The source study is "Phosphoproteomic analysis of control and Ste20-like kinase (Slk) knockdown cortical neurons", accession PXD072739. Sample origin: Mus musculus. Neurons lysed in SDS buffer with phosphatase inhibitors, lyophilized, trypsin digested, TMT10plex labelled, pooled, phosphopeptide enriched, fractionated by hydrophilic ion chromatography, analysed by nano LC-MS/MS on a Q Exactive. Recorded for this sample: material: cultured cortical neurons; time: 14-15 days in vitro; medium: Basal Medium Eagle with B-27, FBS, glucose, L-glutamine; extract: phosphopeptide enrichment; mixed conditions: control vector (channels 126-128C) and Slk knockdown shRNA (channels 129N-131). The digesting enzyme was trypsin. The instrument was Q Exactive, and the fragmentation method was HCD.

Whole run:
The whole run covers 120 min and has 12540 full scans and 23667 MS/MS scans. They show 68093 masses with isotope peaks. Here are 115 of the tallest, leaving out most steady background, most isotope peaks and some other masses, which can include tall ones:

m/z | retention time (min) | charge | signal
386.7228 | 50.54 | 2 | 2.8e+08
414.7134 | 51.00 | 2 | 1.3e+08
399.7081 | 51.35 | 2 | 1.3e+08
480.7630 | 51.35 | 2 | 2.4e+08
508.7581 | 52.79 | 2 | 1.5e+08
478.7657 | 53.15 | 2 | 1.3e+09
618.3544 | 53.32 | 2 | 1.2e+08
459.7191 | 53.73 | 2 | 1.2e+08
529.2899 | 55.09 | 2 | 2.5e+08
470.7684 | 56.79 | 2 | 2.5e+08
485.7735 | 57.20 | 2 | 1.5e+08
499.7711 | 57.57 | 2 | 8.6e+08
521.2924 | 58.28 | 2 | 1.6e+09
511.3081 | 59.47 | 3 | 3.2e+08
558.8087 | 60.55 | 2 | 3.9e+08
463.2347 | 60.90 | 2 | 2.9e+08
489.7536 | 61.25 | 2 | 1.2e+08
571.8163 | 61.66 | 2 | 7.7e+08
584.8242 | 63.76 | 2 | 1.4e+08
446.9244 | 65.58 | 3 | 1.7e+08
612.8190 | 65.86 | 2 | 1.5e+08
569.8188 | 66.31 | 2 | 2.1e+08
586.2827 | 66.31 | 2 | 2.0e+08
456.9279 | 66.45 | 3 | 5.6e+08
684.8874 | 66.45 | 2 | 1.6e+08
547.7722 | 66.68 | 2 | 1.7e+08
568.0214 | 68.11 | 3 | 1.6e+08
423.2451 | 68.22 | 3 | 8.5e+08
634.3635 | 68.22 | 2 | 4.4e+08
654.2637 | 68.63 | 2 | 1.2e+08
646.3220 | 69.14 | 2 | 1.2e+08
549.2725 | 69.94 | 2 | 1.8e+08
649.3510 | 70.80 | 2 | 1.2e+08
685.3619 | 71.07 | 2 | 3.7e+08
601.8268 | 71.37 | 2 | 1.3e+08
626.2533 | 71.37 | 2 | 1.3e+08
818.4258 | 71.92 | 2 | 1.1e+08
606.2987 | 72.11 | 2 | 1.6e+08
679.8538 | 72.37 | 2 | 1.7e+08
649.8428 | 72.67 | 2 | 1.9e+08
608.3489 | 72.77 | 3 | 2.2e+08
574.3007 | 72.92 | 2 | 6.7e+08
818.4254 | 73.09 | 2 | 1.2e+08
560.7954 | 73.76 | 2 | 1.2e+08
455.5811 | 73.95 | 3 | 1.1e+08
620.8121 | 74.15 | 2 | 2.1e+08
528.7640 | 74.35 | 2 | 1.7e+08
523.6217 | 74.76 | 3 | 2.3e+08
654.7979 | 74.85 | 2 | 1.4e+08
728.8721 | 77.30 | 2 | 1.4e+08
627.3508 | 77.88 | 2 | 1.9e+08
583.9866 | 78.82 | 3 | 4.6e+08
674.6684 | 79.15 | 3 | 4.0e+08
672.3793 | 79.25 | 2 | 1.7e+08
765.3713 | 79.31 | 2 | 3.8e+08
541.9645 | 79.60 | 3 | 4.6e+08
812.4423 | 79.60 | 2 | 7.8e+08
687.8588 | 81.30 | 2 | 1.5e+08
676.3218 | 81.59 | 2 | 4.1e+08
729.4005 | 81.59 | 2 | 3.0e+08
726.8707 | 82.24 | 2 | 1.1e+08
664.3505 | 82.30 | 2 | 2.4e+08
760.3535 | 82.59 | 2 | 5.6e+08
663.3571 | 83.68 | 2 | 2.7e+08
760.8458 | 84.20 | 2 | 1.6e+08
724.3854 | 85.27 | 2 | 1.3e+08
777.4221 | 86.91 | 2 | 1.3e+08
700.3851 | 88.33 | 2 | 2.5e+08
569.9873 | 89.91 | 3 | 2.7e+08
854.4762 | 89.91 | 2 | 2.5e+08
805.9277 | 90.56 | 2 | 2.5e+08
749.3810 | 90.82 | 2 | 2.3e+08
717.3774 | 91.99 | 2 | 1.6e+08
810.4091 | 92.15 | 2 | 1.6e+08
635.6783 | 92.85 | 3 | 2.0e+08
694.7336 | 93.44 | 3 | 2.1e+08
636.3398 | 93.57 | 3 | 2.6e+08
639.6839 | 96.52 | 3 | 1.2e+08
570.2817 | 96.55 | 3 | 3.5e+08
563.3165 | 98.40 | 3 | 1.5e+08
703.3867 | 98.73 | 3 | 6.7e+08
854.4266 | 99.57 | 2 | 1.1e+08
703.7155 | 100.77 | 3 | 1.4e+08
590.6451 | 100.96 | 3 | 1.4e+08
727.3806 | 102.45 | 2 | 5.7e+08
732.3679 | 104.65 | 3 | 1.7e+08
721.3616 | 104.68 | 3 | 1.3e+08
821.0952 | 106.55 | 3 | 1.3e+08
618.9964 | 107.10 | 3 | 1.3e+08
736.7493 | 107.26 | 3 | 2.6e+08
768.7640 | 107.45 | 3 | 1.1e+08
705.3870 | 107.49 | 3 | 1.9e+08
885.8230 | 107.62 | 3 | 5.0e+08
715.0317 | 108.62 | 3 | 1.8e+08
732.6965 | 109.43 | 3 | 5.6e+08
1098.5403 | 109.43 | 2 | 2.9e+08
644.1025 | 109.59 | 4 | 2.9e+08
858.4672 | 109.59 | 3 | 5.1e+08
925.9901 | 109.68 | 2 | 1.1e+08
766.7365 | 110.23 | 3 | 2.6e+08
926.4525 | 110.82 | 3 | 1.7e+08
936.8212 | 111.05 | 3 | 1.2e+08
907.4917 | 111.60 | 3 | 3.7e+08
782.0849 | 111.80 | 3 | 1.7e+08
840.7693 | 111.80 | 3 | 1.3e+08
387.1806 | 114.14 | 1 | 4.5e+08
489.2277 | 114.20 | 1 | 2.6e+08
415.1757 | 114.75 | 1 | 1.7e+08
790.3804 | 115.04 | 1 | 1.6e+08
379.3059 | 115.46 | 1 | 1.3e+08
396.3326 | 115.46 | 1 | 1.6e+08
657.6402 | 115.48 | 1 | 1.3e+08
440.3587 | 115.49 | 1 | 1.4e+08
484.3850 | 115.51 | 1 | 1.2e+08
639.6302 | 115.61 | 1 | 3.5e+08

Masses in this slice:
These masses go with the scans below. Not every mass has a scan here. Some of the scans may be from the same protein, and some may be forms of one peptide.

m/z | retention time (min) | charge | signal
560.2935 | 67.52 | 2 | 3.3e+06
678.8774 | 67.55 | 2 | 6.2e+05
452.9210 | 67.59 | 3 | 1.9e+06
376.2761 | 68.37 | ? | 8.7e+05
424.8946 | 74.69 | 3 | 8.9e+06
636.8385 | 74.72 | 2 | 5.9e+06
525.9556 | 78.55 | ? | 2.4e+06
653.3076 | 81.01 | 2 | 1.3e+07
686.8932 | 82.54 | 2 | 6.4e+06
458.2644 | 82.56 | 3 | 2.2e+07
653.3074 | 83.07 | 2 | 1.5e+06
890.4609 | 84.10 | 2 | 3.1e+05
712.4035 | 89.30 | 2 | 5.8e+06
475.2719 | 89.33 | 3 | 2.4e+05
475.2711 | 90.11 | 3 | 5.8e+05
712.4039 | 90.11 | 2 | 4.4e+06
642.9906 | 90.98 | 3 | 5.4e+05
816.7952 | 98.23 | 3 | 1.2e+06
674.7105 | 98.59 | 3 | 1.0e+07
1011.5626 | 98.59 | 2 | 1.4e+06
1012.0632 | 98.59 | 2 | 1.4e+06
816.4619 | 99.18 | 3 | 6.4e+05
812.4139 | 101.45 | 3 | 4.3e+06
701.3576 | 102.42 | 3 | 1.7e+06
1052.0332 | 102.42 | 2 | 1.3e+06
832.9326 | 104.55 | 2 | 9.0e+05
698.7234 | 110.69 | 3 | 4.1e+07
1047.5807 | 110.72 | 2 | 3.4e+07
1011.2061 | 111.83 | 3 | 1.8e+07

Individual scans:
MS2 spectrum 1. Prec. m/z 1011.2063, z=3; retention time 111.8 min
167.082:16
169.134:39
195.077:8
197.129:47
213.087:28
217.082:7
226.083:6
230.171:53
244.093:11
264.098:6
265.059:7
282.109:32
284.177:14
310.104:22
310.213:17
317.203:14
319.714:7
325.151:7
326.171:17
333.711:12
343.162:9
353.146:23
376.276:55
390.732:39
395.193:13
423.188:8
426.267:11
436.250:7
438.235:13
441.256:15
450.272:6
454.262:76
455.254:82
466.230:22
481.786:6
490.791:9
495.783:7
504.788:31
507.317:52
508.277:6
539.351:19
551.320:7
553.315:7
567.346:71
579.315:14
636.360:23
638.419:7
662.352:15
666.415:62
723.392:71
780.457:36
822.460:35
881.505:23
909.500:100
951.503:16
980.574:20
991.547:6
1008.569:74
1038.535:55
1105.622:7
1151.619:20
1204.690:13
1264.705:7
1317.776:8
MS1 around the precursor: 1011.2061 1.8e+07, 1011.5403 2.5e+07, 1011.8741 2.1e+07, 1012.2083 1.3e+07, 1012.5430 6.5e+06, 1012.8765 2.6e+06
Best hit: [TMT6plex]-SHLVNEVPVLAS[Phospho]PDLLSEVSEMK[TMT6plex]
How sure: confident
Other candidates: nothing close
Annotated peaks: {"169.134": "int. VP-CO", "197.129": "int. VP", "213.087": "int. PD", "217.082": "int. SE", "226.083": "int. NE-H2O", "230.171": "intact tag", "244.093": "int. NE", "265.059": "int. S[Phospho]P", "284.177": "b3^2", "310.213": "int. PVL", "317.203": "b1", "325.151": "int. VNE-H2O", "326.171": "int. EVP", "333.711": "b4^2", "343.162": "int. VNE", "376.276": "y1", "390.732": "b5^2", "426.267": "a2", "436.250": "b2-H2O", "454.262": "b2", "455.254": "b6^2", "495.783": "b7-H2O^2", "504.788": "b7^2", "507.317": "y2", "539.351": "a3", "553.315": "b8^2", "567.346": "b3", "636.360": "y3", "638.419": "a4", "666.415": "b4", "723.392": "y4", "780.457": "b5", "822.460": "y5", "881.505": "a6", "909.500": "b6", "951.503": "y6", "980.574": "a7", "991.547": "b7-NH3", "1008.569": "b7", "1038.535": "y7", "1105.622": "b8", "1151.619": "y8", "1204.690": "b9", "1264.705": "y9", "1317.776": "b10"}

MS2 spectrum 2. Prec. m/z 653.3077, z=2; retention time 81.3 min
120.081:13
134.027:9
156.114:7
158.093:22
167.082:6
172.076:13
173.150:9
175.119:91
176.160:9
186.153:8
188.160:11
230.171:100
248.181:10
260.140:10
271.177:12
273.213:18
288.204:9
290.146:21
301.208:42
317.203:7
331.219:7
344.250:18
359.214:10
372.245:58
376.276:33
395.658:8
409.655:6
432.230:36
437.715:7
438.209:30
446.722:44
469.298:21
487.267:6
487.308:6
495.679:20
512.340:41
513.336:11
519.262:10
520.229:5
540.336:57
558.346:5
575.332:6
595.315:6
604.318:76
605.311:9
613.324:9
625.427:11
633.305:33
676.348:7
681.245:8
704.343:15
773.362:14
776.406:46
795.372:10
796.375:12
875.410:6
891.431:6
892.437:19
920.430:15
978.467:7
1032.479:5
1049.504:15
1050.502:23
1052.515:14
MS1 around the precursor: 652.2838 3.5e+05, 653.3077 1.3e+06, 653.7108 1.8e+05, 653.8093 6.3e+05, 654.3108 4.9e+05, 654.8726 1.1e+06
Best hit: [TMT6plex]-SDSNAS[Phospho]FLR
How sure: confident
Other candidates: nothing close
Annotated peaks: {"120.081": "Imm-F", "158.093": "y1-NH3", "175.119": "y1", "230.171": "intact tag", "271.177": "y2-NH3", "288.204": "y2", "317.203": "b1", "432.230": "b2", "519.262": "b3", "575.332": "y5-H3PO4", "604.318": "precursor-H3PO4^2", "605.311": "a4", "633.305": "b4", "676.348": "a5", "704.343": "b5", "773.362": "b6-H3PO4", "776.406": "y7-H3PO4", "891.431": "y8-H3PO4", "920.430": "b7-H3PO4"}

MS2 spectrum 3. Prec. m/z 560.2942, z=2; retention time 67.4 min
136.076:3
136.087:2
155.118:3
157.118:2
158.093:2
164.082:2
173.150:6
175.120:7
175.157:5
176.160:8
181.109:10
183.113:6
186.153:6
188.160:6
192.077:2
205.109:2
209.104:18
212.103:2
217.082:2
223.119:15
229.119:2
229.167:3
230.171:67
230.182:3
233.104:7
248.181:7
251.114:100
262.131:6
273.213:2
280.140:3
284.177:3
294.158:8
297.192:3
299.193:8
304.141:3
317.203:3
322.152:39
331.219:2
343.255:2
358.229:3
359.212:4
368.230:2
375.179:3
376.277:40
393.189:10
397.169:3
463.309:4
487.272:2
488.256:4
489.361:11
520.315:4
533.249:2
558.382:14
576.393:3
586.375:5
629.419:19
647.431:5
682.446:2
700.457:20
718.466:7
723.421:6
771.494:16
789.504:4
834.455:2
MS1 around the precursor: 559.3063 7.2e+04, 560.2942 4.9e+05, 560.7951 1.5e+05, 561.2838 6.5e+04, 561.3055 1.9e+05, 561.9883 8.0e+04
Best hit: [Acetyl]-AHAAAS[Phospho]IK[TMT6plex]
How sure: confident
Other candidates: nothing close
Annotated peaks: {"181.109": "int. HA-CO", "209.104": "int. HA", "223.119": "a2", "230.171": "intact tag", "233.104": "b2-H2O", "251.114": "b2", "280.140": "int. HAA", "294.158": "a3", "304.141": "b3-H2O", "322.152": "b3", "375.179": "b4-H2O", "376.277": "y1", "393.189": "b4", "489.361": "y2", "533.249": "b6-H3PO4", "558.382": "y3-H3PO4", "629.419": "y4-H3PO4", "700.457": "y5-H3PO4", "771.494": "y6-H3PO4"}

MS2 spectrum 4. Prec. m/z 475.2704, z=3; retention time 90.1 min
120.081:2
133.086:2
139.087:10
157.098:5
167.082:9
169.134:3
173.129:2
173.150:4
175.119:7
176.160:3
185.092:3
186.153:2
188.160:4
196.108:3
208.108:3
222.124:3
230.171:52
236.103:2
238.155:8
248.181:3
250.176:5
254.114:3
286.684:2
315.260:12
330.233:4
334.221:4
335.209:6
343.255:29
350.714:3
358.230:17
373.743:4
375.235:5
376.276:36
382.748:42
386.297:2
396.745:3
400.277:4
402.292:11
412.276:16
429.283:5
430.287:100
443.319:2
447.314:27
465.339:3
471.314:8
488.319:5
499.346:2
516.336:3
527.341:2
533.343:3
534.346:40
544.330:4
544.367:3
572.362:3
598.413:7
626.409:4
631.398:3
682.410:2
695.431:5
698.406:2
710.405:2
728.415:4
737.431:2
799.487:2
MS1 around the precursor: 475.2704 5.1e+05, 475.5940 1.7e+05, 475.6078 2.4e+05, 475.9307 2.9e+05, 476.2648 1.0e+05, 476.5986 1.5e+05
Best hit: [TMT6plex]-LSPVS[Phospho]PSAK[TMT6plex]
How sure: confident
Other candidates: nothing close
Annotated peaks: {"157.098": "int. SP-CO", "167.082": "int. SP-H2O", "185.092": "int. SP", "230.171": "intact tag", "315.260": "a1", "343.255": "b1", "350.714": "y5-H3PO4^2", "376.276": "y1", "402.292": "a2", "412.276": "b2-H2O", "430.287": "b2", "447.314": "y2", "499.346": "a3", "516.336": "y3-H2O", "527.341": "b3", "534.346": "y3", "598.413": "a4", "626.409": "b4", "631.398": "y4", "695.431": "b5-H3PO4", "799.487": "y6-H3PO4"}

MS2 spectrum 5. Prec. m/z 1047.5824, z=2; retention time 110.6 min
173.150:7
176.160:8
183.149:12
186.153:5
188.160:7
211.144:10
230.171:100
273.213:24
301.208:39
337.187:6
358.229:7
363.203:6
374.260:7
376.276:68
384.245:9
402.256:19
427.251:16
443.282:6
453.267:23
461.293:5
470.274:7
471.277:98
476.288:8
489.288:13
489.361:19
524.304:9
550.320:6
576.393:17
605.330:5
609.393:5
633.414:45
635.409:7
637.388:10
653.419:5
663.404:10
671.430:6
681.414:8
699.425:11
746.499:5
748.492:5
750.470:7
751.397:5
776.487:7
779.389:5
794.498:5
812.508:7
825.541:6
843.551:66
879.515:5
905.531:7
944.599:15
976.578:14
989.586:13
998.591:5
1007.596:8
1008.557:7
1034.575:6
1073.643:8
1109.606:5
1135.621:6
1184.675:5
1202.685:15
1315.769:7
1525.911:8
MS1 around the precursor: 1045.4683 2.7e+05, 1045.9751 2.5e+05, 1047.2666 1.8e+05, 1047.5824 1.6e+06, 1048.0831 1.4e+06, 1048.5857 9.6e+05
Best hit: [TMT6plex]-ATS[Phospho]PLIEETPIGSIK[TMT6plex]
How sure: confident
Other candidates: nothing close
Annotated peaks: {"183.149": "int. PL-CO", "211.144": "int. PL", "230.171": "intact tag", "273.213": "a1", "301.208": "b1", "374.260": "a2", "376.276": "y1", "384.245": "b2-H2O", "402.256": "b2", "471.277": "b3-H3PO4", "489.361": "y2", "576.393": "y3", "633.414": "y4", "681.414": "b5-H3PO4", "746.499": "y5", "751.397": "a5", "779.389": "b5", "794.498": "b6-H3PO4", "825.541": "y6-H2O", "843.551": "y6", "944.599": "y7", "998.591": "precursor-H3PO4^2", "1073.643": "y8", "1184.675": "y9-H2O", "1202.685": "y9", "1315.769": "y10", "1525.911": "y12"}

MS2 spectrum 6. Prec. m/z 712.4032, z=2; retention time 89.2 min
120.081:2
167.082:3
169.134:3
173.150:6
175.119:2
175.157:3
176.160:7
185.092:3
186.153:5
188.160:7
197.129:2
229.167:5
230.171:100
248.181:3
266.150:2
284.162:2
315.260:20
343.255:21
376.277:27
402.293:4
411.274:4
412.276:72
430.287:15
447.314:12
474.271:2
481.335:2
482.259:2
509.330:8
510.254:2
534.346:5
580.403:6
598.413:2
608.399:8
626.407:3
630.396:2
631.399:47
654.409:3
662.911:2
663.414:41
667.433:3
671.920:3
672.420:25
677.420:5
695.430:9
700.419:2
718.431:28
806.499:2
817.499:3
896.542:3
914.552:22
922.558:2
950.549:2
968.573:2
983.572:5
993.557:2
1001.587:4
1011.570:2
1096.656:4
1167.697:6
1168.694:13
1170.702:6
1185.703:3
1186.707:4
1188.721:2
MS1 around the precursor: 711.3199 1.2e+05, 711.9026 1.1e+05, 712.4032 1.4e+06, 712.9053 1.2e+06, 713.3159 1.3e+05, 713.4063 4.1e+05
Same neutral mass as scan 4, at another charge. A modification may sit on another residue here, which would move the fragments between the two sites. The peaks in common include scan 4's b1, y1, y2, y3 and y4.
Best hit: [TMT6plex]-LS[Phospho]PVSPSAK[TMT6plex]
How sure: confident
Other candidates: nothing close
Annotated peaks: {"167.082": "int. SP-H2O", "169.134": "int. PV-CO", "185.092": "int. SP", "197.129": "int. PV", "230.171": "intact tag", "266.150": "int. PVS-H2O", "284.162": "int. PVS", "315.260": "a1", "343.255": "b1", "376.277": "y1", "412.276": "b2-H3PO4", "430.287": "y2-NH3", "447.314": "y2", "482.259": "a2", "509.330": "b3-H3PO4", "510.254": "b2", "534.346": "y3", "608.399": "b4-H3PO4", "631.399": "y4", "663.414": "precursor-H3PO4^2", "695.430": "b5-H3PO4", "700.419": "y5-H2O", "718.431": "y5", "817.499": "y6", "896.542": "y7-H2O", "914.552": "y7", "950.549": "b8-H3PO4", "983.572": "y8-H3PO4"}

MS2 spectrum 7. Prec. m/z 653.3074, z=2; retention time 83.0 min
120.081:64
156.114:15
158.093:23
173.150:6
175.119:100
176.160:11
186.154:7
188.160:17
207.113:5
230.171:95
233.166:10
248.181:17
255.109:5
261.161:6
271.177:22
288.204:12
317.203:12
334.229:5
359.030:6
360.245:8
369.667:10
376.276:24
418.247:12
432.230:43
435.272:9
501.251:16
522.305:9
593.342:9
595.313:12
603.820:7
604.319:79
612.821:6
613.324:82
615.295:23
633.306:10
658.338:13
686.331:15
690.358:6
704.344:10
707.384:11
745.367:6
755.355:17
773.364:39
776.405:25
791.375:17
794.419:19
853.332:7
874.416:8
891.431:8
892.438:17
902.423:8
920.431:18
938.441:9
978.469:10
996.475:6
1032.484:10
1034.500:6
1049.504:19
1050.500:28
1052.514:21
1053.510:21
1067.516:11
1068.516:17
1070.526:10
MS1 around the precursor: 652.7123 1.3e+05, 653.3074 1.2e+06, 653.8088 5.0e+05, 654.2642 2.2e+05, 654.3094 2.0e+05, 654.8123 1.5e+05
Same precursor as scan 2, but 2 min later. A modification may sit on another residue here, which would move the fragments between the two sites. Recurring here: scan 2's b1, b2, y1 and y2.
Best hit: [TMT6plex]-SDS[Phospho]NASFLR
How sure: confident
Other candidates: nothing close
Annotated peaks: {"120.081": "Imm-F", "158.093": "y1-NH3", "175.119": "y1", "230.171": "intact tag", "233.166": "int. FL-CO", "261.161": "int. FL", "271.177": "y2-NH3", "288.204": "y2", "317.203": "b1", "418.247": "y3-NH3", "432.230": "b2", "435.272": "y3", "501.251": "b3-H3PO4", "522.305": "y4", "593.342": "y5", "604.319": "precursor-H3PO4^2", "615.295": "b4-H3PO4", "686.331": "b5-H3PO4", "690.358": "y6-NH3", "707.384": "y6", "773.364": "b6-H3PO4", "776.405": "y7-H3PO4", "853.332": "b6-H2O", "891.431": "y8-H3PO4", "920.431": "b7-H3PO4"}

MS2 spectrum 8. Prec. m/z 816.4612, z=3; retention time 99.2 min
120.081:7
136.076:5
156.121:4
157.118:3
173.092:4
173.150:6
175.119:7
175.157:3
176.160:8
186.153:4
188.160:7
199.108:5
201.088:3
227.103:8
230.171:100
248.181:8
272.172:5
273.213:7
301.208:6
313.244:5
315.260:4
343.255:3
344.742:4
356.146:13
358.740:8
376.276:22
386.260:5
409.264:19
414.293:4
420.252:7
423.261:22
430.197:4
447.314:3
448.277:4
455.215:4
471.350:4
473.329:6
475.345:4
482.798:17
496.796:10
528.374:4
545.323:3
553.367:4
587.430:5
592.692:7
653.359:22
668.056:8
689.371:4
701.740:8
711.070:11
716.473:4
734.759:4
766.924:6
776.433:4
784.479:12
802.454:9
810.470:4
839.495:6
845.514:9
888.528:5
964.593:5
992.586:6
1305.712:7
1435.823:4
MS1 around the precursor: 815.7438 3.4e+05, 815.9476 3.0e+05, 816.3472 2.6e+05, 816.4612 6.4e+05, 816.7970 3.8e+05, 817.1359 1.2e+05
Best hit: [TMT6plex]-K[TMT6plex]EEVMETLNLALDLQSR
How sure: probable
Other candidates: nothing close
Annotated peaks: {"175.119": "y1", "230.171": "intact tag", "358.740": "b2^2", "423.261": "b3^2", "587.430": "b1", "653.359": "b7^2", "716.473": "b2", "766.924": "b9^2", "845.514": "b3", "1305.712": "b7"}

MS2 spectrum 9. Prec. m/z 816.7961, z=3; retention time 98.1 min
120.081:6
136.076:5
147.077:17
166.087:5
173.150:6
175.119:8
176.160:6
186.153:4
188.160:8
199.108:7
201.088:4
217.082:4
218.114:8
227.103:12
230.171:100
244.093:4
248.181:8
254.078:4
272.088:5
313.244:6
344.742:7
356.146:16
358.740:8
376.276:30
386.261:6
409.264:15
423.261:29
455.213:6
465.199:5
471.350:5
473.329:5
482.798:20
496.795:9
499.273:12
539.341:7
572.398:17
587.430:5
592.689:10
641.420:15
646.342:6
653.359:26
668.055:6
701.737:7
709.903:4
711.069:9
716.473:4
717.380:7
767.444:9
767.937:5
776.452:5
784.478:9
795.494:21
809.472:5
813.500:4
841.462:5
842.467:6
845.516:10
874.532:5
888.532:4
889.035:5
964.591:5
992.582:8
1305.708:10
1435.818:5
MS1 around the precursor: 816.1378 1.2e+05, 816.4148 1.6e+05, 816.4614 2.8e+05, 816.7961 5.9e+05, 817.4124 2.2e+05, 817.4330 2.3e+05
Best hit: [TMT6plex]-K[TMT6plex]EEVMETLNLALDLQSR selected as M+1
How sure: possible
Other candidates: nothing close
Annotated peaks: {"175.119": "y1", "230.171": "intact tag", "358.740": "b2^2", "423.261": "b3^2", "587.430": "b1", "653.359": "b7^2", "709.903": "b8^2", "716.473": "b2", "845.516": "b3", "1305.708": "b7"}

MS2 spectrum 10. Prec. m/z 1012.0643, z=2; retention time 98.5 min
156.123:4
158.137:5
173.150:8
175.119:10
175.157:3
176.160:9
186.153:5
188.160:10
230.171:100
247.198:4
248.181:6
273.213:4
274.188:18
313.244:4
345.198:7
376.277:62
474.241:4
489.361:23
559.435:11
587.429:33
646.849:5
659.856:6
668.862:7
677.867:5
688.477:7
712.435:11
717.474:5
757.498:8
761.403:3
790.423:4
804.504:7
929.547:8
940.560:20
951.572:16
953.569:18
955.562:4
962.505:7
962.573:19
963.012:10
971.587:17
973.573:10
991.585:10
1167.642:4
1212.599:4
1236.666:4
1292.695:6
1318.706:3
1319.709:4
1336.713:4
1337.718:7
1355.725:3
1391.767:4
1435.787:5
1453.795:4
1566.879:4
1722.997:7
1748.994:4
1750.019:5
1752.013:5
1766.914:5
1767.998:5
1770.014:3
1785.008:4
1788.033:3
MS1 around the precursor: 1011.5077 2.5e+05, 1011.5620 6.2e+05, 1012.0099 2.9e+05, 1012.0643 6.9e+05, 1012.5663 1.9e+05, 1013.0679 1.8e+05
Best hit: [TMT6plex]-K[TMT6plex]TS[Phospho]TDFSEVIK[TMT6plex] selected as M+1
How sure: probable
Other candidates: nothing close
Annotated peaks: {"230.171": "intact tag", "376.277": "y1", "489.361": "y2", "559.435": "a1", "587.429": "b1", "668.862": "b8-H3PO4^2", "688.477": "b2", "717.474": "y4", "757.498": "b3-H3PO4", "804.504": "y5", "951.572": "y6", "962.573": "precursor-H3PO4^2", "973.573": "b5-H3PO4", "1167.642": "y8", "1236.666": "y9-H3PO4", "1336.713": "b8-H3PO4", "1337.718": "y10-H3PO4", "1435.787": "b9-H3PO4"}

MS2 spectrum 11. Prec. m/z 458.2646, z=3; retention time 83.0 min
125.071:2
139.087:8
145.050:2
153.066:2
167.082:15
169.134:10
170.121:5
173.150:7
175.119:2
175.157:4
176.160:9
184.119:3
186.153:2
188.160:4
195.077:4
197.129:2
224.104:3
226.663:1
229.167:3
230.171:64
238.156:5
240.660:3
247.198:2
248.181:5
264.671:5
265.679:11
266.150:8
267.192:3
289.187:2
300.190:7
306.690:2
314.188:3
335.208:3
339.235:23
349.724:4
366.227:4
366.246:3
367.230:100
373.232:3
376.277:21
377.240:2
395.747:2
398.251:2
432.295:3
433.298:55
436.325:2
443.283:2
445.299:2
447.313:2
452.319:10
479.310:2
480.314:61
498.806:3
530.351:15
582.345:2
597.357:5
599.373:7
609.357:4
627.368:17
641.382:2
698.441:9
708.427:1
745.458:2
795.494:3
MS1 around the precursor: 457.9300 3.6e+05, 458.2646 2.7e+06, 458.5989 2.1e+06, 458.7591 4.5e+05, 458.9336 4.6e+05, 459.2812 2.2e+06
Best hit: [TMT6plex]-HLPVS[Phospho]PGK[TMT6plex]
How sure: confident
Other candidates: nothing close
Annotated peaks: {"169.134": "int. PV-CO", "184.119": "b1^2", "197.129": "int. PV", "230.171": "intact tag", "240.660": "b2^2", "265.679": "y3^2", "289.187": "b3^2", "300.190": "y4-H3PO4^2", "339.235": "a1", "349.724": "y5-H3PO4^2", "367.230": "b1", "373.232": "b5-H3PO4^2", "376.277": "y1", "398.251": "y6-H3PO4^2", "433.298": "y2", "452.319": "a2", "480.314": "b2", "530.351": "y3", "599.373": "y4-H3PO4", "698.441": "y5-H3PO4", "745.458": "b5-H3PO4", "795.494": "y6-H3PO4"}

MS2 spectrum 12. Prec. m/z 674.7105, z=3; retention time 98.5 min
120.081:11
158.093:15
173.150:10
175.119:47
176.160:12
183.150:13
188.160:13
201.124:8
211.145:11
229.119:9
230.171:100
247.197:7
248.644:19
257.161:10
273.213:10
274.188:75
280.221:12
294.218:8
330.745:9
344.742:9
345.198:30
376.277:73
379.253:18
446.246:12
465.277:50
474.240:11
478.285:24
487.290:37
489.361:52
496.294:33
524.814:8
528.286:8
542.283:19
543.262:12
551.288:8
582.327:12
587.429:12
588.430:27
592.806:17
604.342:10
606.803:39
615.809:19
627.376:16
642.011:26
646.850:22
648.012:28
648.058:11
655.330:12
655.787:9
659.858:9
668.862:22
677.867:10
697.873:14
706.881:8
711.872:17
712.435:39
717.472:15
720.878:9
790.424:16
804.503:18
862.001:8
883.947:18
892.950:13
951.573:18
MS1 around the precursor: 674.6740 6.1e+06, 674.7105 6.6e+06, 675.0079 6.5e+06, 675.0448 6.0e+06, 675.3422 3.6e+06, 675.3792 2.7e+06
Best hit: [TMT6plex]-K[TMT6plex]TS[Phospho]TDFSEVIK[TMT6plex]
How sure: probable
Other candidates: [TMT6plex]-K[TMT6plex]TST[Phospho]DFSEVIK[TMT6plex], unlikely
These differ only in where the modification sits.
Annotated peaks, assuming the first: {"120.081": "Imm-F", "230.171": "intact tag", "294.218": "b1^2", "344.742": "b2^2", "376.277": "y1", "379.253": "b3-H3PO4^2", "487.290": "b5-H3PO4^2", "489.361": "y2", "587.429": "b1", "588.430": "y3", "604.342": "b7-H3PO4^2", "668.862": "b8-H3PO4^2", "717.472": "y4", "804.503": "y5", "951.573": "y6"}

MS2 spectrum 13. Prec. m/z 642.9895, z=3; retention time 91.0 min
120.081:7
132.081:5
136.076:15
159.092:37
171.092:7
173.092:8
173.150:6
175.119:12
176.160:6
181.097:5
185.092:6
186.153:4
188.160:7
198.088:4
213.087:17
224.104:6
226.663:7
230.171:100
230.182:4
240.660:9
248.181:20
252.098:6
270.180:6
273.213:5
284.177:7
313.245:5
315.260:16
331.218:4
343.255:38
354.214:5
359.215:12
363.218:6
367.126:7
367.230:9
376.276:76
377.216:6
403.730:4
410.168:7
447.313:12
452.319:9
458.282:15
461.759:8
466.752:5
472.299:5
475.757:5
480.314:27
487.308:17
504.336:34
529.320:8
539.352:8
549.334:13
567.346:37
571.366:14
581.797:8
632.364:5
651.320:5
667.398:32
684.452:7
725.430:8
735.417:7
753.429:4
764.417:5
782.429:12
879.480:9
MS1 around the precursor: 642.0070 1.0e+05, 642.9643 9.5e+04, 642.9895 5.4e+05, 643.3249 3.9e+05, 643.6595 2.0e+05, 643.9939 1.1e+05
Best hit: [TMT6plex]-LHSWAS[Phospho]GPDYQK[TMT6plex]
How sure: confident
Other candidates: nothing close
Annotated peaks: {"136.076": "Imm-Y", "159.092": "Imm-W", "185.092": "int. PD-CO", "213.087": "int. PD", "230.171": "intact tag", "240.660": "b2^2", "284.177": "b3^2", "315.260": "a1", "343.255": "b1", "376.276": "y1", "377.216": "b4^2", "403.730": "b5-H2O^2", "452.319": "a2", "475.757": "b7-H3PO4^2", "480.314": "b2", "487.308": "y2-NH3", "504.336": "y2", "539.352": "a3", "549.334": "b3-H2O", "567.346": "b3", "581.797": "b9-H3PO4^2", "667.398": "y3", "725.430": "a4", "735.417": "b4-H2O", "753.429": "b4", "764.417": "y4-H2O", "782.429": "y4", "879.480": "y5"}

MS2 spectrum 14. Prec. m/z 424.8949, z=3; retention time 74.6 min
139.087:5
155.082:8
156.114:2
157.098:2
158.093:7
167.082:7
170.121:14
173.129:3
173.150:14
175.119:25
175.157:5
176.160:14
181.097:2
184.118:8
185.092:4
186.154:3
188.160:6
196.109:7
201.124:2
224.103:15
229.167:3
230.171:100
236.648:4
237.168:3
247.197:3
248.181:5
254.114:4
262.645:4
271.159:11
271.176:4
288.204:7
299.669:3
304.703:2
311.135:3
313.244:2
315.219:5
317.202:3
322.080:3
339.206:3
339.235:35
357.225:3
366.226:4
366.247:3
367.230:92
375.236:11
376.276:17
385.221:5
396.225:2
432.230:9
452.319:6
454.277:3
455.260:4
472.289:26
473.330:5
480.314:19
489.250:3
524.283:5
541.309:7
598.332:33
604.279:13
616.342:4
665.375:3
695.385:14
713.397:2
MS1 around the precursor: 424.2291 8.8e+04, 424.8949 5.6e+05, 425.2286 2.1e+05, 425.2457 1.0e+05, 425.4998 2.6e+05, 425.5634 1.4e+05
Best hit: [TMT6plex]-HLPGS[Phospho]PSIR
How sure: confident
Other candidates: nothing close
Annotated peaks: {"155.082": "int. PG", "157.098": "int. PS-CO", "158.093": "y1-NH3", "167.082": "int. PS-H2O", "173.129": "int. SI-CO", "175.119": "y1", "184.118": "b1^2", "185.092": "int. PS", "201.124": "int. SI", "230.171": "intact tag", "236.648": "y4^2", "271.159": "y5-H3PO4^2", "271.176": "y2-NH3", "288.204": "y2", "299.669": "y6-H3PO4^2", "322.080": "int. PGS[Phospho]", "339.235": "a1", "357.225": "y3-H2O", "367.230": "b1", "375.236": "y3", "452.319": "a2", "454.277": "y4-H2O", "455.260": "y4-NH3", "472.289": "y4", "480.314": "b2", "541.309": "y5-H3PO4", "598.332": "y6-H3PO4", "695.385": "y7-H3PO4"}

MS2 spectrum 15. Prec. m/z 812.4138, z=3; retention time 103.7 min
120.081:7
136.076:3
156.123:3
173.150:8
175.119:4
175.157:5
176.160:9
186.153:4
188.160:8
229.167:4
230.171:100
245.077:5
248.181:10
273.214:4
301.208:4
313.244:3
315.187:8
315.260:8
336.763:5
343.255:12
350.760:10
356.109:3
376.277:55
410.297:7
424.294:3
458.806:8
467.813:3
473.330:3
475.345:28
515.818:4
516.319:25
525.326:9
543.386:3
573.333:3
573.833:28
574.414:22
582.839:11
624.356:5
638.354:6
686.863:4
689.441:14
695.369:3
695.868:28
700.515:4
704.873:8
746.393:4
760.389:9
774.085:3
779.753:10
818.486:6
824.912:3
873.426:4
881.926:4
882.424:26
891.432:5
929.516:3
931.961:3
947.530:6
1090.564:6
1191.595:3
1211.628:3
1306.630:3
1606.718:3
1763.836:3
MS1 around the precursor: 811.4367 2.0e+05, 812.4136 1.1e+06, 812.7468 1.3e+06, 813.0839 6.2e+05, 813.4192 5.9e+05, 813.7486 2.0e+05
Best hit: [TMT6plex]-LK[TMT6plex]FS[Phospho]DDEDEEDVVK[TMT6plex]
How sure: confident
Other candidates: nothing close
Annotated peaks: {"120.081": "Imm-F", "230.171": "intact tag", "245.077": "int. DE", "315.260": "a1", "343.255": "b1", "350.760": "b2^2", "376.277": "y1", "424.294": "b3^2", "458.806": "b4-H3PO4^2", "475.345": "y2", "516.319": "b5-H3PO4^2", "573.833": "b6-H3PO4^2", "574.414": "y3", "638.354": "b7-H3PO4^2", "689.441": "y4", "695.868": "b8-H3PO4^2", "700.515": "b2", "760.389": "b9-H3PO4^2", "779.753": "precursor-H3PO4^3", "818.486": "y5", "824.912": "b10-H3PO4^2", "882.424": "b11-H3PO4^2", "929.516": "y6-H2O", "931.961": "b12-H3PO4^2", "947.530": "y6", "1191.595": "y8", "1306.630": "y9", "1763.836": "b11-H3PO4"}

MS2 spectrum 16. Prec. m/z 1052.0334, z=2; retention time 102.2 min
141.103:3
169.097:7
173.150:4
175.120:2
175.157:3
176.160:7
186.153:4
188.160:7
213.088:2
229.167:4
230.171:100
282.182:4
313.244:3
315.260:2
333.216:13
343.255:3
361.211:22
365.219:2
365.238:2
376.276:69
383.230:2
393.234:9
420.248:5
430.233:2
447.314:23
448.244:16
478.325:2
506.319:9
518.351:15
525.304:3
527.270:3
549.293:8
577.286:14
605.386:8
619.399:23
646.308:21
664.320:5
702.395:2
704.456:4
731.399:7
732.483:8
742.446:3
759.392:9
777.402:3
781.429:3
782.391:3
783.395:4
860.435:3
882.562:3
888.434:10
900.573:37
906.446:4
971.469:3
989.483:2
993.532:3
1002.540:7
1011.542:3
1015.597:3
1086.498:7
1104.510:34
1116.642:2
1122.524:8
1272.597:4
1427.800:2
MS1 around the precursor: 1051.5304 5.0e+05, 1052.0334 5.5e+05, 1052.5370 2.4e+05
Best hit: [TMT6plex]-MSESLET[Phospho]DPAITAAK[TMT6plex] selected as M+1
How sure: probable
Other candidates: nothing close
Annotated peaks: {"141.103": "int. PA-CO", "169.097": "int. PA", "213.088": "int. DP", "230.171": "intact tag", "282.182": "int. PAI", "333.216": "a1", "361.211": "b1", "376.276": "y1", "383.230": "int. PAIT", "420.248": "a2", "430.233": "b2-H2O", "447.314": "y2", "448.244": "b2", "518.351": "y3", "525.304": "int. PAITAA", "549.293": "a3", "577.286": "b3", "619.399": "y4", "646.308": "b4-H2O", "664.320": "b4", "732.483": "y5", "759.392": "b5-H2O", "777.402": "b5", "882.562": "y7-H2O", "888.434": "b6-H2O", "900.573": "y7", "906.446": "b6", "989.483": "b7-H3PO4", "1002.540": "precursor-H3PO4^2", "1015.597": "y8", "1104.510": "b8-H3PO4", "1272.597": "b10-H3PO4", "1427.800": "y12-H3PO4"}

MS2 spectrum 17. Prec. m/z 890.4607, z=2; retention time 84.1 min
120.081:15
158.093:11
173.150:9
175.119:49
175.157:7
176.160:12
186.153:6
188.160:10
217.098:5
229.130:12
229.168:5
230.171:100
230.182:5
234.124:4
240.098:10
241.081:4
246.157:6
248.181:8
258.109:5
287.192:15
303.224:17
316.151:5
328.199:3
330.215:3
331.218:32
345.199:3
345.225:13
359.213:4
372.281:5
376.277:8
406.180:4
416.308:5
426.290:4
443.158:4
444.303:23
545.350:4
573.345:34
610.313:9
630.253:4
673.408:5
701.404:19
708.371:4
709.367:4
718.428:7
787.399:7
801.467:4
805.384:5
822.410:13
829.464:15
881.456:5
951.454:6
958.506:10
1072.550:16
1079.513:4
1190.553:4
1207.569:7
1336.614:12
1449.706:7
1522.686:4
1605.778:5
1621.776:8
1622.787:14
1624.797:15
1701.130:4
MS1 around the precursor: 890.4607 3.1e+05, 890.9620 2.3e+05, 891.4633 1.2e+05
Best hit: [TMT6plex]-TLEQQENFSEVAR
How sure: confident
Other candidates: nothing close
Annotated peaks: {"120.081": "Imm-F", "158.093": "y1-NH3", "175.119": "y1", "229.130": "y2-NH3", "230.171": "intact tag", "240.098": "int. EQ-H2O", "246.157": "y2", "258.109": "int. EQ", "303.224": "a1", "316.151": "int. SEV", "328.199": "y3-NH3", "331.218": "b1", "345.225": "y3", "416.308": "a2", "426.290": "b2-H2O", "444.303": "b2", "545.350": "a3", "573.345": "b3", "673.408": "a4", "701.404": "b4", "708.371": "y6", "801.467": "a5", "805.384": "y7-NH3", "822.410": "y7", "829.464": "b5", "881.456": "precursor-H2O^2", "951.454": "y8", "958.506": "b6", "1072.550": "b7", "1079.513": "y9", "1190.553": "y10-NH3", "1207.569": "y10", "1336.614": "y11", "1449.706": "y12"}

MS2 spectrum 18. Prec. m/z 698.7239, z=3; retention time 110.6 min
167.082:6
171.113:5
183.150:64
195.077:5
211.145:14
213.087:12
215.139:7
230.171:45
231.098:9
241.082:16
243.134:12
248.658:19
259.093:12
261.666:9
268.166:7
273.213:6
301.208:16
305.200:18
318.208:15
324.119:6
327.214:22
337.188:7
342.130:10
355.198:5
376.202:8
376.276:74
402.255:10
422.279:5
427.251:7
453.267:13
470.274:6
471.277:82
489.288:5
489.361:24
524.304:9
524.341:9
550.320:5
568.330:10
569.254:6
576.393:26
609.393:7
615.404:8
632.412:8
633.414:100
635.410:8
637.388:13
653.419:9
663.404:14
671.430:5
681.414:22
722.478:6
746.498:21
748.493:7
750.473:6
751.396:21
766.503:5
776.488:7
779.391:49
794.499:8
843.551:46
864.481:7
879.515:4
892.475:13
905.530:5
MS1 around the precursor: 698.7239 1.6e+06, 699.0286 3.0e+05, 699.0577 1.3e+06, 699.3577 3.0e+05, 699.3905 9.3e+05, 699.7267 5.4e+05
The same neutral mass as scan 5, at another charge and at about the same time. The peaks in common include that scan's b2, b5, y1, y2, y3, y4, y5 and y6.
Best hit: [TMT6plex]-ATS[Phospho]PLIEETPIGSIK[TMT6plex]
How sure: confident
Other candidates: nothing close
Annotated peaks: {"171.113": "int. IG", "183.150": "int. PL-CO", "211.145": "int. PL", "213.087": "int. ET-H2O", "215.139": "int. IE-CO", "230.171": "intact tag", "231.098": "int. ET", "241.082": "int. EE-H2O", "243.134": "int. IE", "259.093": "int. EE", "268.166": "int. PIG", "273.213": "a1", "301.208": "b1", "355.198": "int. PIGS", "376.276": "y1", "402.255": "b2", "422.279": "y6^2", "471.277": "b3-H3PO4", "489.361": "y2", "568.330": "b4-H3PO4", "569.254": "b3", "576.393": "y3", "615.404": "y4-H2O", "633.414": "y4", "681.414": "b5-H3PO4", "746.498": "y5", "751.396": "a5", "779.391": "b5", "794.499": "b6-H3PO4", "843.551": "y6", "864.481": "a6", "892.475": "b6"}

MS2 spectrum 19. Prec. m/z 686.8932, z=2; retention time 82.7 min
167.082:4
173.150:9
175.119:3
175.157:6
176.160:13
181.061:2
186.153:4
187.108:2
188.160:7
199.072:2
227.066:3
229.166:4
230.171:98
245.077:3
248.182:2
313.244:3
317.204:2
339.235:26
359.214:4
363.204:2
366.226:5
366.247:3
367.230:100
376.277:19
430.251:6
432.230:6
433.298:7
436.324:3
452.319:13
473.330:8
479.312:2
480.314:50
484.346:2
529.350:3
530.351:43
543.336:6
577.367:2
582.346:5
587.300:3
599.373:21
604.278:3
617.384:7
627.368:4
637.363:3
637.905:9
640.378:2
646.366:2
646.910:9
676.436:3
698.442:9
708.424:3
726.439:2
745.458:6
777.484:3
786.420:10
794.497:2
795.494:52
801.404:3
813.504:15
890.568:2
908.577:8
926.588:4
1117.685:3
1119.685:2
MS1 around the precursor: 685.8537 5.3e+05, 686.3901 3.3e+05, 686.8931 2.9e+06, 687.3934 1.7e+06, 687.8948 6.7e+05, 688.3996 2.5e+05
The same neutral mass as scan 11, at another charge and at about the same time. Recurring here: scan 11's b1, b2, y1, y2 and y3.
Best hit: [TMT6plex]-HLPVS[Phospho]PGK[TMT6plex]
How sure: confident
Other candidates: nothing close
Annotated peaks: {"230.171": "intact tag", "339.235": "a1", "367.230": "b1", "376.277": "y1", "433.298": "y2", "452.319": "a2", "480.314": "b2", "530.351": "y3", "577.367": "b3", "599.373": "y4-H3PO4", "637.905": "precursor-H3PO4^2", "676.436": "b4", "698.442": "y5-H3PO4", "745.458": "b5-H3PO4", "795.494": "y6-H3PO4", "908.577": "y7-H3PO4"}

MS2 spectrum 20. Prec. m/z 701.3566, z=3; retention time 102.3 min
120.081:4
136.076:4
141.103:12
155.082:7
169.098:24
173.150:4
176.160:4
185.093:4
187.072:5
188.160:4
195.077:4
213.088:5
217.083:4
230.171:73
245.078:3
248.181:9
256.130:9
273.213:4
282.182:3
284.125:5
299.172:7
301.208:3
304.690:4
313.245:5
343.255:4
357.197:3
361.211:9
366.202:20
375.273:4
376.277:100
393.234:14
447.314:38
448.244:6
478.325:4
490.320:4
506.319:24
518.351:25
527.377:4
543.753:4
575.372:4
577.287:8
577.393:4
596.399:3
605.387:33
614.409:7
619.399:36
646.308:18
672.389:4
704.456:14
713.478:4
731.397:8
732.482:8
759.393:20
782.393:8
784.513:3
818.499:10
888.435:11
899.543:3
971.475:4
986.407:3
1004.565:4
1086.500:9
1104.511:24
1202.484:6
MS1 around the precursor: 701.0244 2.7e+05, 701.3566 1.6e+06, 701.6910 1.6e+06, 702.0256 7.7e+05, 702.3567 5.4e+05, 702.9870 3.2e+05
Best hit: [TMT6plex]-MSES[Phospho]LETDPAITAAK[TMT6plex]
How sure: confident
Other candidates: nothing close
Annotated peaks: {"141.103": "int. PA-CO", "169.098": "int. PA", "185.093": "int. DP-CO", "213.088": "int. DP", "217.083": "int. SE", "230.171": "intact tag", "282.182": "int. PAI", "284.125": "int. DPA", "361.211": "b1", "376.277": "y1", "447.314": "y2", "448.244": "b2", "518.351": "y3", "577.287": "b3", "619.399": "y4", "646.308": "b4-H3PO4", "732.482": "y5", "759.393": "b5-H3PO4", "888.435": "b6-H3PO4", "986.407": "b6", "1104.511": "b8-H3PO4", "1202.484": "b8"}

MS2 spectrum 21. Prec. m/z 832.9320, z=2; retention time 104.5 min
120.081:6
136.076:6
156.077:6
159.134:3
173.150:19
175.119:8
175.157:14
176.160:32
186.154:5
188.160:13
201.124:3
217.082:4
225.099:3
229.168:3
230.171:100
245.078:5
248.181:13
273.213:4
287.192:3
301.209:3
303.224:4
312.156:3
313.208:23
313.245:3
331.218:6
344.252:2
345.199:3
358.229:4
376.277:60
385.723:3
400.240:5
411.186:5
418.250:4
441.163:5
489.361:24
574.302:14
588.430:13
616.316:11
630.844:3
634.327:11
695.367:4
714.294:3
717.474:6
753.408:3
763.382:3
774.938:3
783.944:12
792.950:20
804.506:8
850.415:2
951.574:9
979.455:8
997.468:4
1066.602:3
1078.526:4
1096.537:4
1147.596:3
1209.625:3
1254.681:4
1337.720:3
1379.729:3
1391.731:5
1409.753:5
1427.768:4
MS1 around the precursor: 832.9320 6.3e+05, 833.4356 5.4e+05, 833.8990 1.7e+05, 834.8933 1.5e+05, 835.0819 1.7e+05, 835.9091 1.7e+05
Relative to scan 12, the neutral mass is about 357.26 Da lighter. The peaks in common include scan 12's y1, y2, y3, y4, y5 and y6.
Best hit: [TMT6plex]-T[Phospho]STDFSEVIK[TMT6plex]
How sure: probable
Other candidates: [TMT6plex]-TST[Phospho]DFSEVIK[TMT6plex], unlikely
These differ only in where the modification sits.
Annotated peaks, assuming the first: {"120.081": "Imm-F", "230.171": "intact tag", "376.277": "y1", "400.240": "b2-H3PO4", "411.186": "b1", "489.361": "y2", "588.430": "y3", "616.316": "b4-H3PO4", "714.294": "b4", "717.474": "y4", "763.382": "b5-H3PO4", "783.944": "precursor-H3PO4^2", "804.506": "y5", "850.415": "b6-H3PO4", "951.574": "y6", "979.455": "b7-H3PO4", "1066.602": "y7", "1078.526": "b8-H3PO4", "1254.681": "y9"}

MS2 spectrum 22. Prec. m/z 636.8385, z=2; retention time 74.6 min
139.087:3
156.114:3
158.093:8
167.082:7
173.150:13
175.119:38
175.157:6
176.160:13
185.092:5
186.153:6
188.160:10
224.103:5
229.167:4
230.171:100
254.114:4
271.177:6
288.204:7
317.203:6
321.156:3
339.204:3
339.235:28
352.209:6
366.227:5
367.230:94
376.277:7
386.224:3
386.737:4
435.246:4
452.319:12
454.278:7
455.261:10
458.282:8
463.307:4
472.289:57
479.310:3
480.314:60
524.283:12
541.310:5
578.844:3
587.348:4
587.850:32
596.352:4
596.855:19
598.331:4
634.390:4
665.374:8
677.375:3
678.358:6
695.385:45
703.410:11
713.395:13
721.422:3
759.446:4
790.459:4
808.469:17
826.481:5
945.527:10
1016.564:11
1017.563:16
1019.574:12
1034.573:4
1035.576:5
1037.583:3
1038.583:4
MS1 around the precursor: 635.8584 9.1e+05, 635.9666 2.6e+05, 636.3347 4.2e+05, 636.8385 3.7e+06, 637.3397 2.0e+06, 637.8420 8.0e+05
The same neutral mass as scan 14, at another charge and at about the same time. The peaks in common include that scan's b1, b2, y1, y2 and y4.
Best hit: [TMT6plex]-HLPGS[Phospho]PSIR
How sure: confident
Other candidates: nothing close
Annotated peaks: {"158.093": "y1-NH3", "167.082": "int. PS-H2O", "175.119": "y1", "185.092": "int. PS", "230.171": "intact tag", "271.177": "y2-NH3", "288.204": "y2", "339.235": "a1", "352.209": "b5-H3PO4^2", "367.230": "b1", "452.319": "a2", "454.278": "y4-H2O", "455.261": "y4-NH3", "472.289": "y4", "480.314": "b2", "541.310": "y5-H3PO4", "587.850": "precursor-H3PO4^2", "598.331": "y6-H3PO4", "634.390": "b4", "695.385": "y7-H3PO4", "703.410": "b5-H3PO4", "808.469": "y8-H3PO4"}

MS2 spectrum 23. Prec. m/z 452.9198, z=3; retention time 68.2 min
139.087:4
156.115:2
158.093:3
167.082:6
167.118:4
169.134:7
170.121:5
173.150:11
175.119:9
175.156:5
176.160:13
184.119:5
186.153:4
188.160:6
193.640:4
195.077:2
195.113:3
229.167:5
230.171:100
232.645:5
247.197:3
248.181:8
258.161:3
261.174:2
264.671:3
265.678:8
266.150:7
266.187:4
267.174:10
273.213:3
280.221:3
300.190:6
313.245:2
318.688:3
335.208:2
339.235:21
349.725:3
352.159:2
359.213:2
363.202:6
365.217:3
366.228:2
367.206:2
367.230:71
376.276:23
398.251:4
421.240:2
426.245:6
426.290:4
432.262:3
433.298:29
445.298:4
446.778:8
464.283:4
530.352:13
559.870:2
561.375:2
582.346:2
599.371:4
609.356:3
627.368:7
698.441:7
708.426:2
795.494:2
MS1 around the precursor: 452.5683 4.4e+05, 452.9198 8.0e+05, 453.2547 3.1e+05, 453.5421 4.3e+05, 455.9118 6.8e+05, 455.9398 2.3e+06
Best hit: [TMT6plex]-HPPVS[Phospho]PGK[TMT6plex]
How sure: confident
Other candidates: nothing close
Annotated peaks: {"167.118": "int. PP-CO", "184.119": "b1^2", "195.113": "int. PP", "230.171": "intact tag", "232.645": "b2^2", "265.678": "y3^2", "300.190": "y4-H3PO4^2", "339.235": "a1", "349.725": "y5-H3PO4^2", "365.217": "b5-H3PO4^2", "367.230": "b1", "376.276": "y1", "398.251": "y6-H3PO4^2", "433.298": "y2", "446.778": "y7-H3PO4^2", "464.283": "b2", "530.352": "y3", "599.371": "y4-H3PO4", "698.441": "y5-H3PO4", "795.494": "y6-H3PO4"}

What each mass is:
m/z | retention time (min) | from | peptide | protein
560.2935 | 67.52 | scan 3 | [Acetyl]-AHAAAS[Phospho]IK[TMT6plex] | a variant or close relative of Ank2
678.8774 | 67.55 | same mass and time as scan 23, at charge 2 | [TMT6plex]-HPPVS[Phospho]PGK[TMT6plex] | Ank2
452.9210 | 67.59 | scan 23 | [TMT6plex]-HPPVS[Phospho]PGK[TMT6plex] | Ank2
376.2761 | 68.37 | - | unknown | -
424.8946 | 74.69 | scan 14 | [TMT6plex]-HLPGS[Phospho]PSIR | Ank2
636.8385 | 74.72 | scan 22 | [TMT6plex]-HLPGS[Phospho]PSIR | Ank2
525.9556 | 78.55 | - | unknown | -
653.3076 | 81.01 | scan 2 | [TMT6plex]-SDSNAS[Phospho]FLR | Ank2
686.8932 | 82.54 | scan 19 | [TMT6plex]-HLPVS[Phospho]PGK[TMT6plex] | Ank2
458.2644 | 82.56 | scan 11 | [TMT6plex]-HLPVS[Phospho]PGK[TMT6plex] | Ank2
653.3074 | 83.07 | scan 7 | [TMT6plex]-SDS[Phospho]NASFLR | Ank2
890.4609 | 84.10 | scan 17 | [TMT6plex]-TLEQQENFSEVAR | Ank2
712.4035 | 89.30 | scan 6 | [TMT6plex]-LS[Phospho]PVSPSAK[TMT6plex] | Ank2
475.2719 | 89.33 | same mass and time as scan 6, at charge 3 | [TMT6plex]-LS[Phospho]PVSPSAK[TMT6plex] | Ank2
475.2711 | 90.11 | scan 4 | [TMT6plex]-LSPVS[Phospho]PSAK[TMT6plex] | Ank2
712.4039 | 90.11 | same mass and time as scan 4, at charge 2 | [TMT6plex]-LSPVS[Phospho]PSAK[TMT6plex] | Ank2
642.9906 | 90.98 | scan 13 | [TMT6plex]-LHSWAS[Phospho]GPDYQK[TMT6plex] | Prrc2b
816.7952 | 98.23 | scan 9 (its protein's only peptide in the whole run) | [TMT6plex]-K[TMT6plex]EEVMETLNLALDLQSR selected as M+1 (only a guess) | Ttc21a, if the peptide is right (rests on one peptide)
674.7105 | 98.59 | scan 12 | [TMT6plex]-K[TMT6plex]TS[Phospho]TDFSEVIK[TMT6plex] (site uncertain) | Ank2
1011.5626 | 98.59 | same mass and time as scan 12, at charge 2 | [TMT6plex]-K[TMT6plex]TS[Phospho]TDFSEVIK[TMT6plex] (site uncertain) | Ank2
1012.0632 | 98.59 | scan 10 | [TMT6plex]-K[TMT6plex]TS[Phospho]TDFSEVIK[TMT6plex] selected as M+1 | Ank2
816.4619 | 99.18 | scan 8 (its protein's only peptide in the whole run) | [TMT6plex]-K[TMT6plex]EEVMETLNLALDLQSR | Ttc21a (rests on one peptide)
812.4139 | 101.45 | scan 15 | [TMT6plex]-LK[TMT6plex]FS[Phospho]DDEDEEDVVK[TMT6plex] | Prrc2b
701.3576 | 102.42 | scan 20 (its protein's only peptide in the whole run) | [TMT6plex]-MSES[Phospho]LETDPAITAAK[TMT6plex] | Rab3c (rests on one peptide)
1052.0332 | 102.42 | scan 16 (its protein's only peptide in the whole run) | [TMT6plex]-MSESLET[Phospho]DPAITAAK[TMT6plex] selected as M+1 | Rab3c (rests on one peptide)
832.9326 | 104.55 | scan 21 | [TMT6plex]-T[Phospho]STDFSEVIK[TMT6plex] (site uncertain) | Ank2
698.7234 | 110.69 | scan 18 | [TMT6plex]-ATS[Phospho]PLIEETPIGSIK[TMT6plex] | Ank2
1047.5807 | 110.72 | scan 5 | [TMT6plex]-ATS[Phospho]PLIEETPIGSIK[TMT6plex] | Ank2
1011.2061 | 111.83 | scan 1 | [TMT6plex]-SHLVNEVPVLAS[Phospho]PDLLSEVSEMK[TMT6plex] | Ank2

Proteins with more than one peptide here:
- Scans 1, 2, 3, 4, 5, 6, 7, 10, 11, 12, 14, 17, 18, 19, 21, 22 and 23: 11 peptides of Ankyrin-2 (Ank2, Q8C8R3) or of its close relatives.
- Scans 13 and 15: 2 peptides of Protein PRRC2B (Prrc2b, Q7TPM1). These scans cover residues 384-397 and 457-468 of its 1486 residues.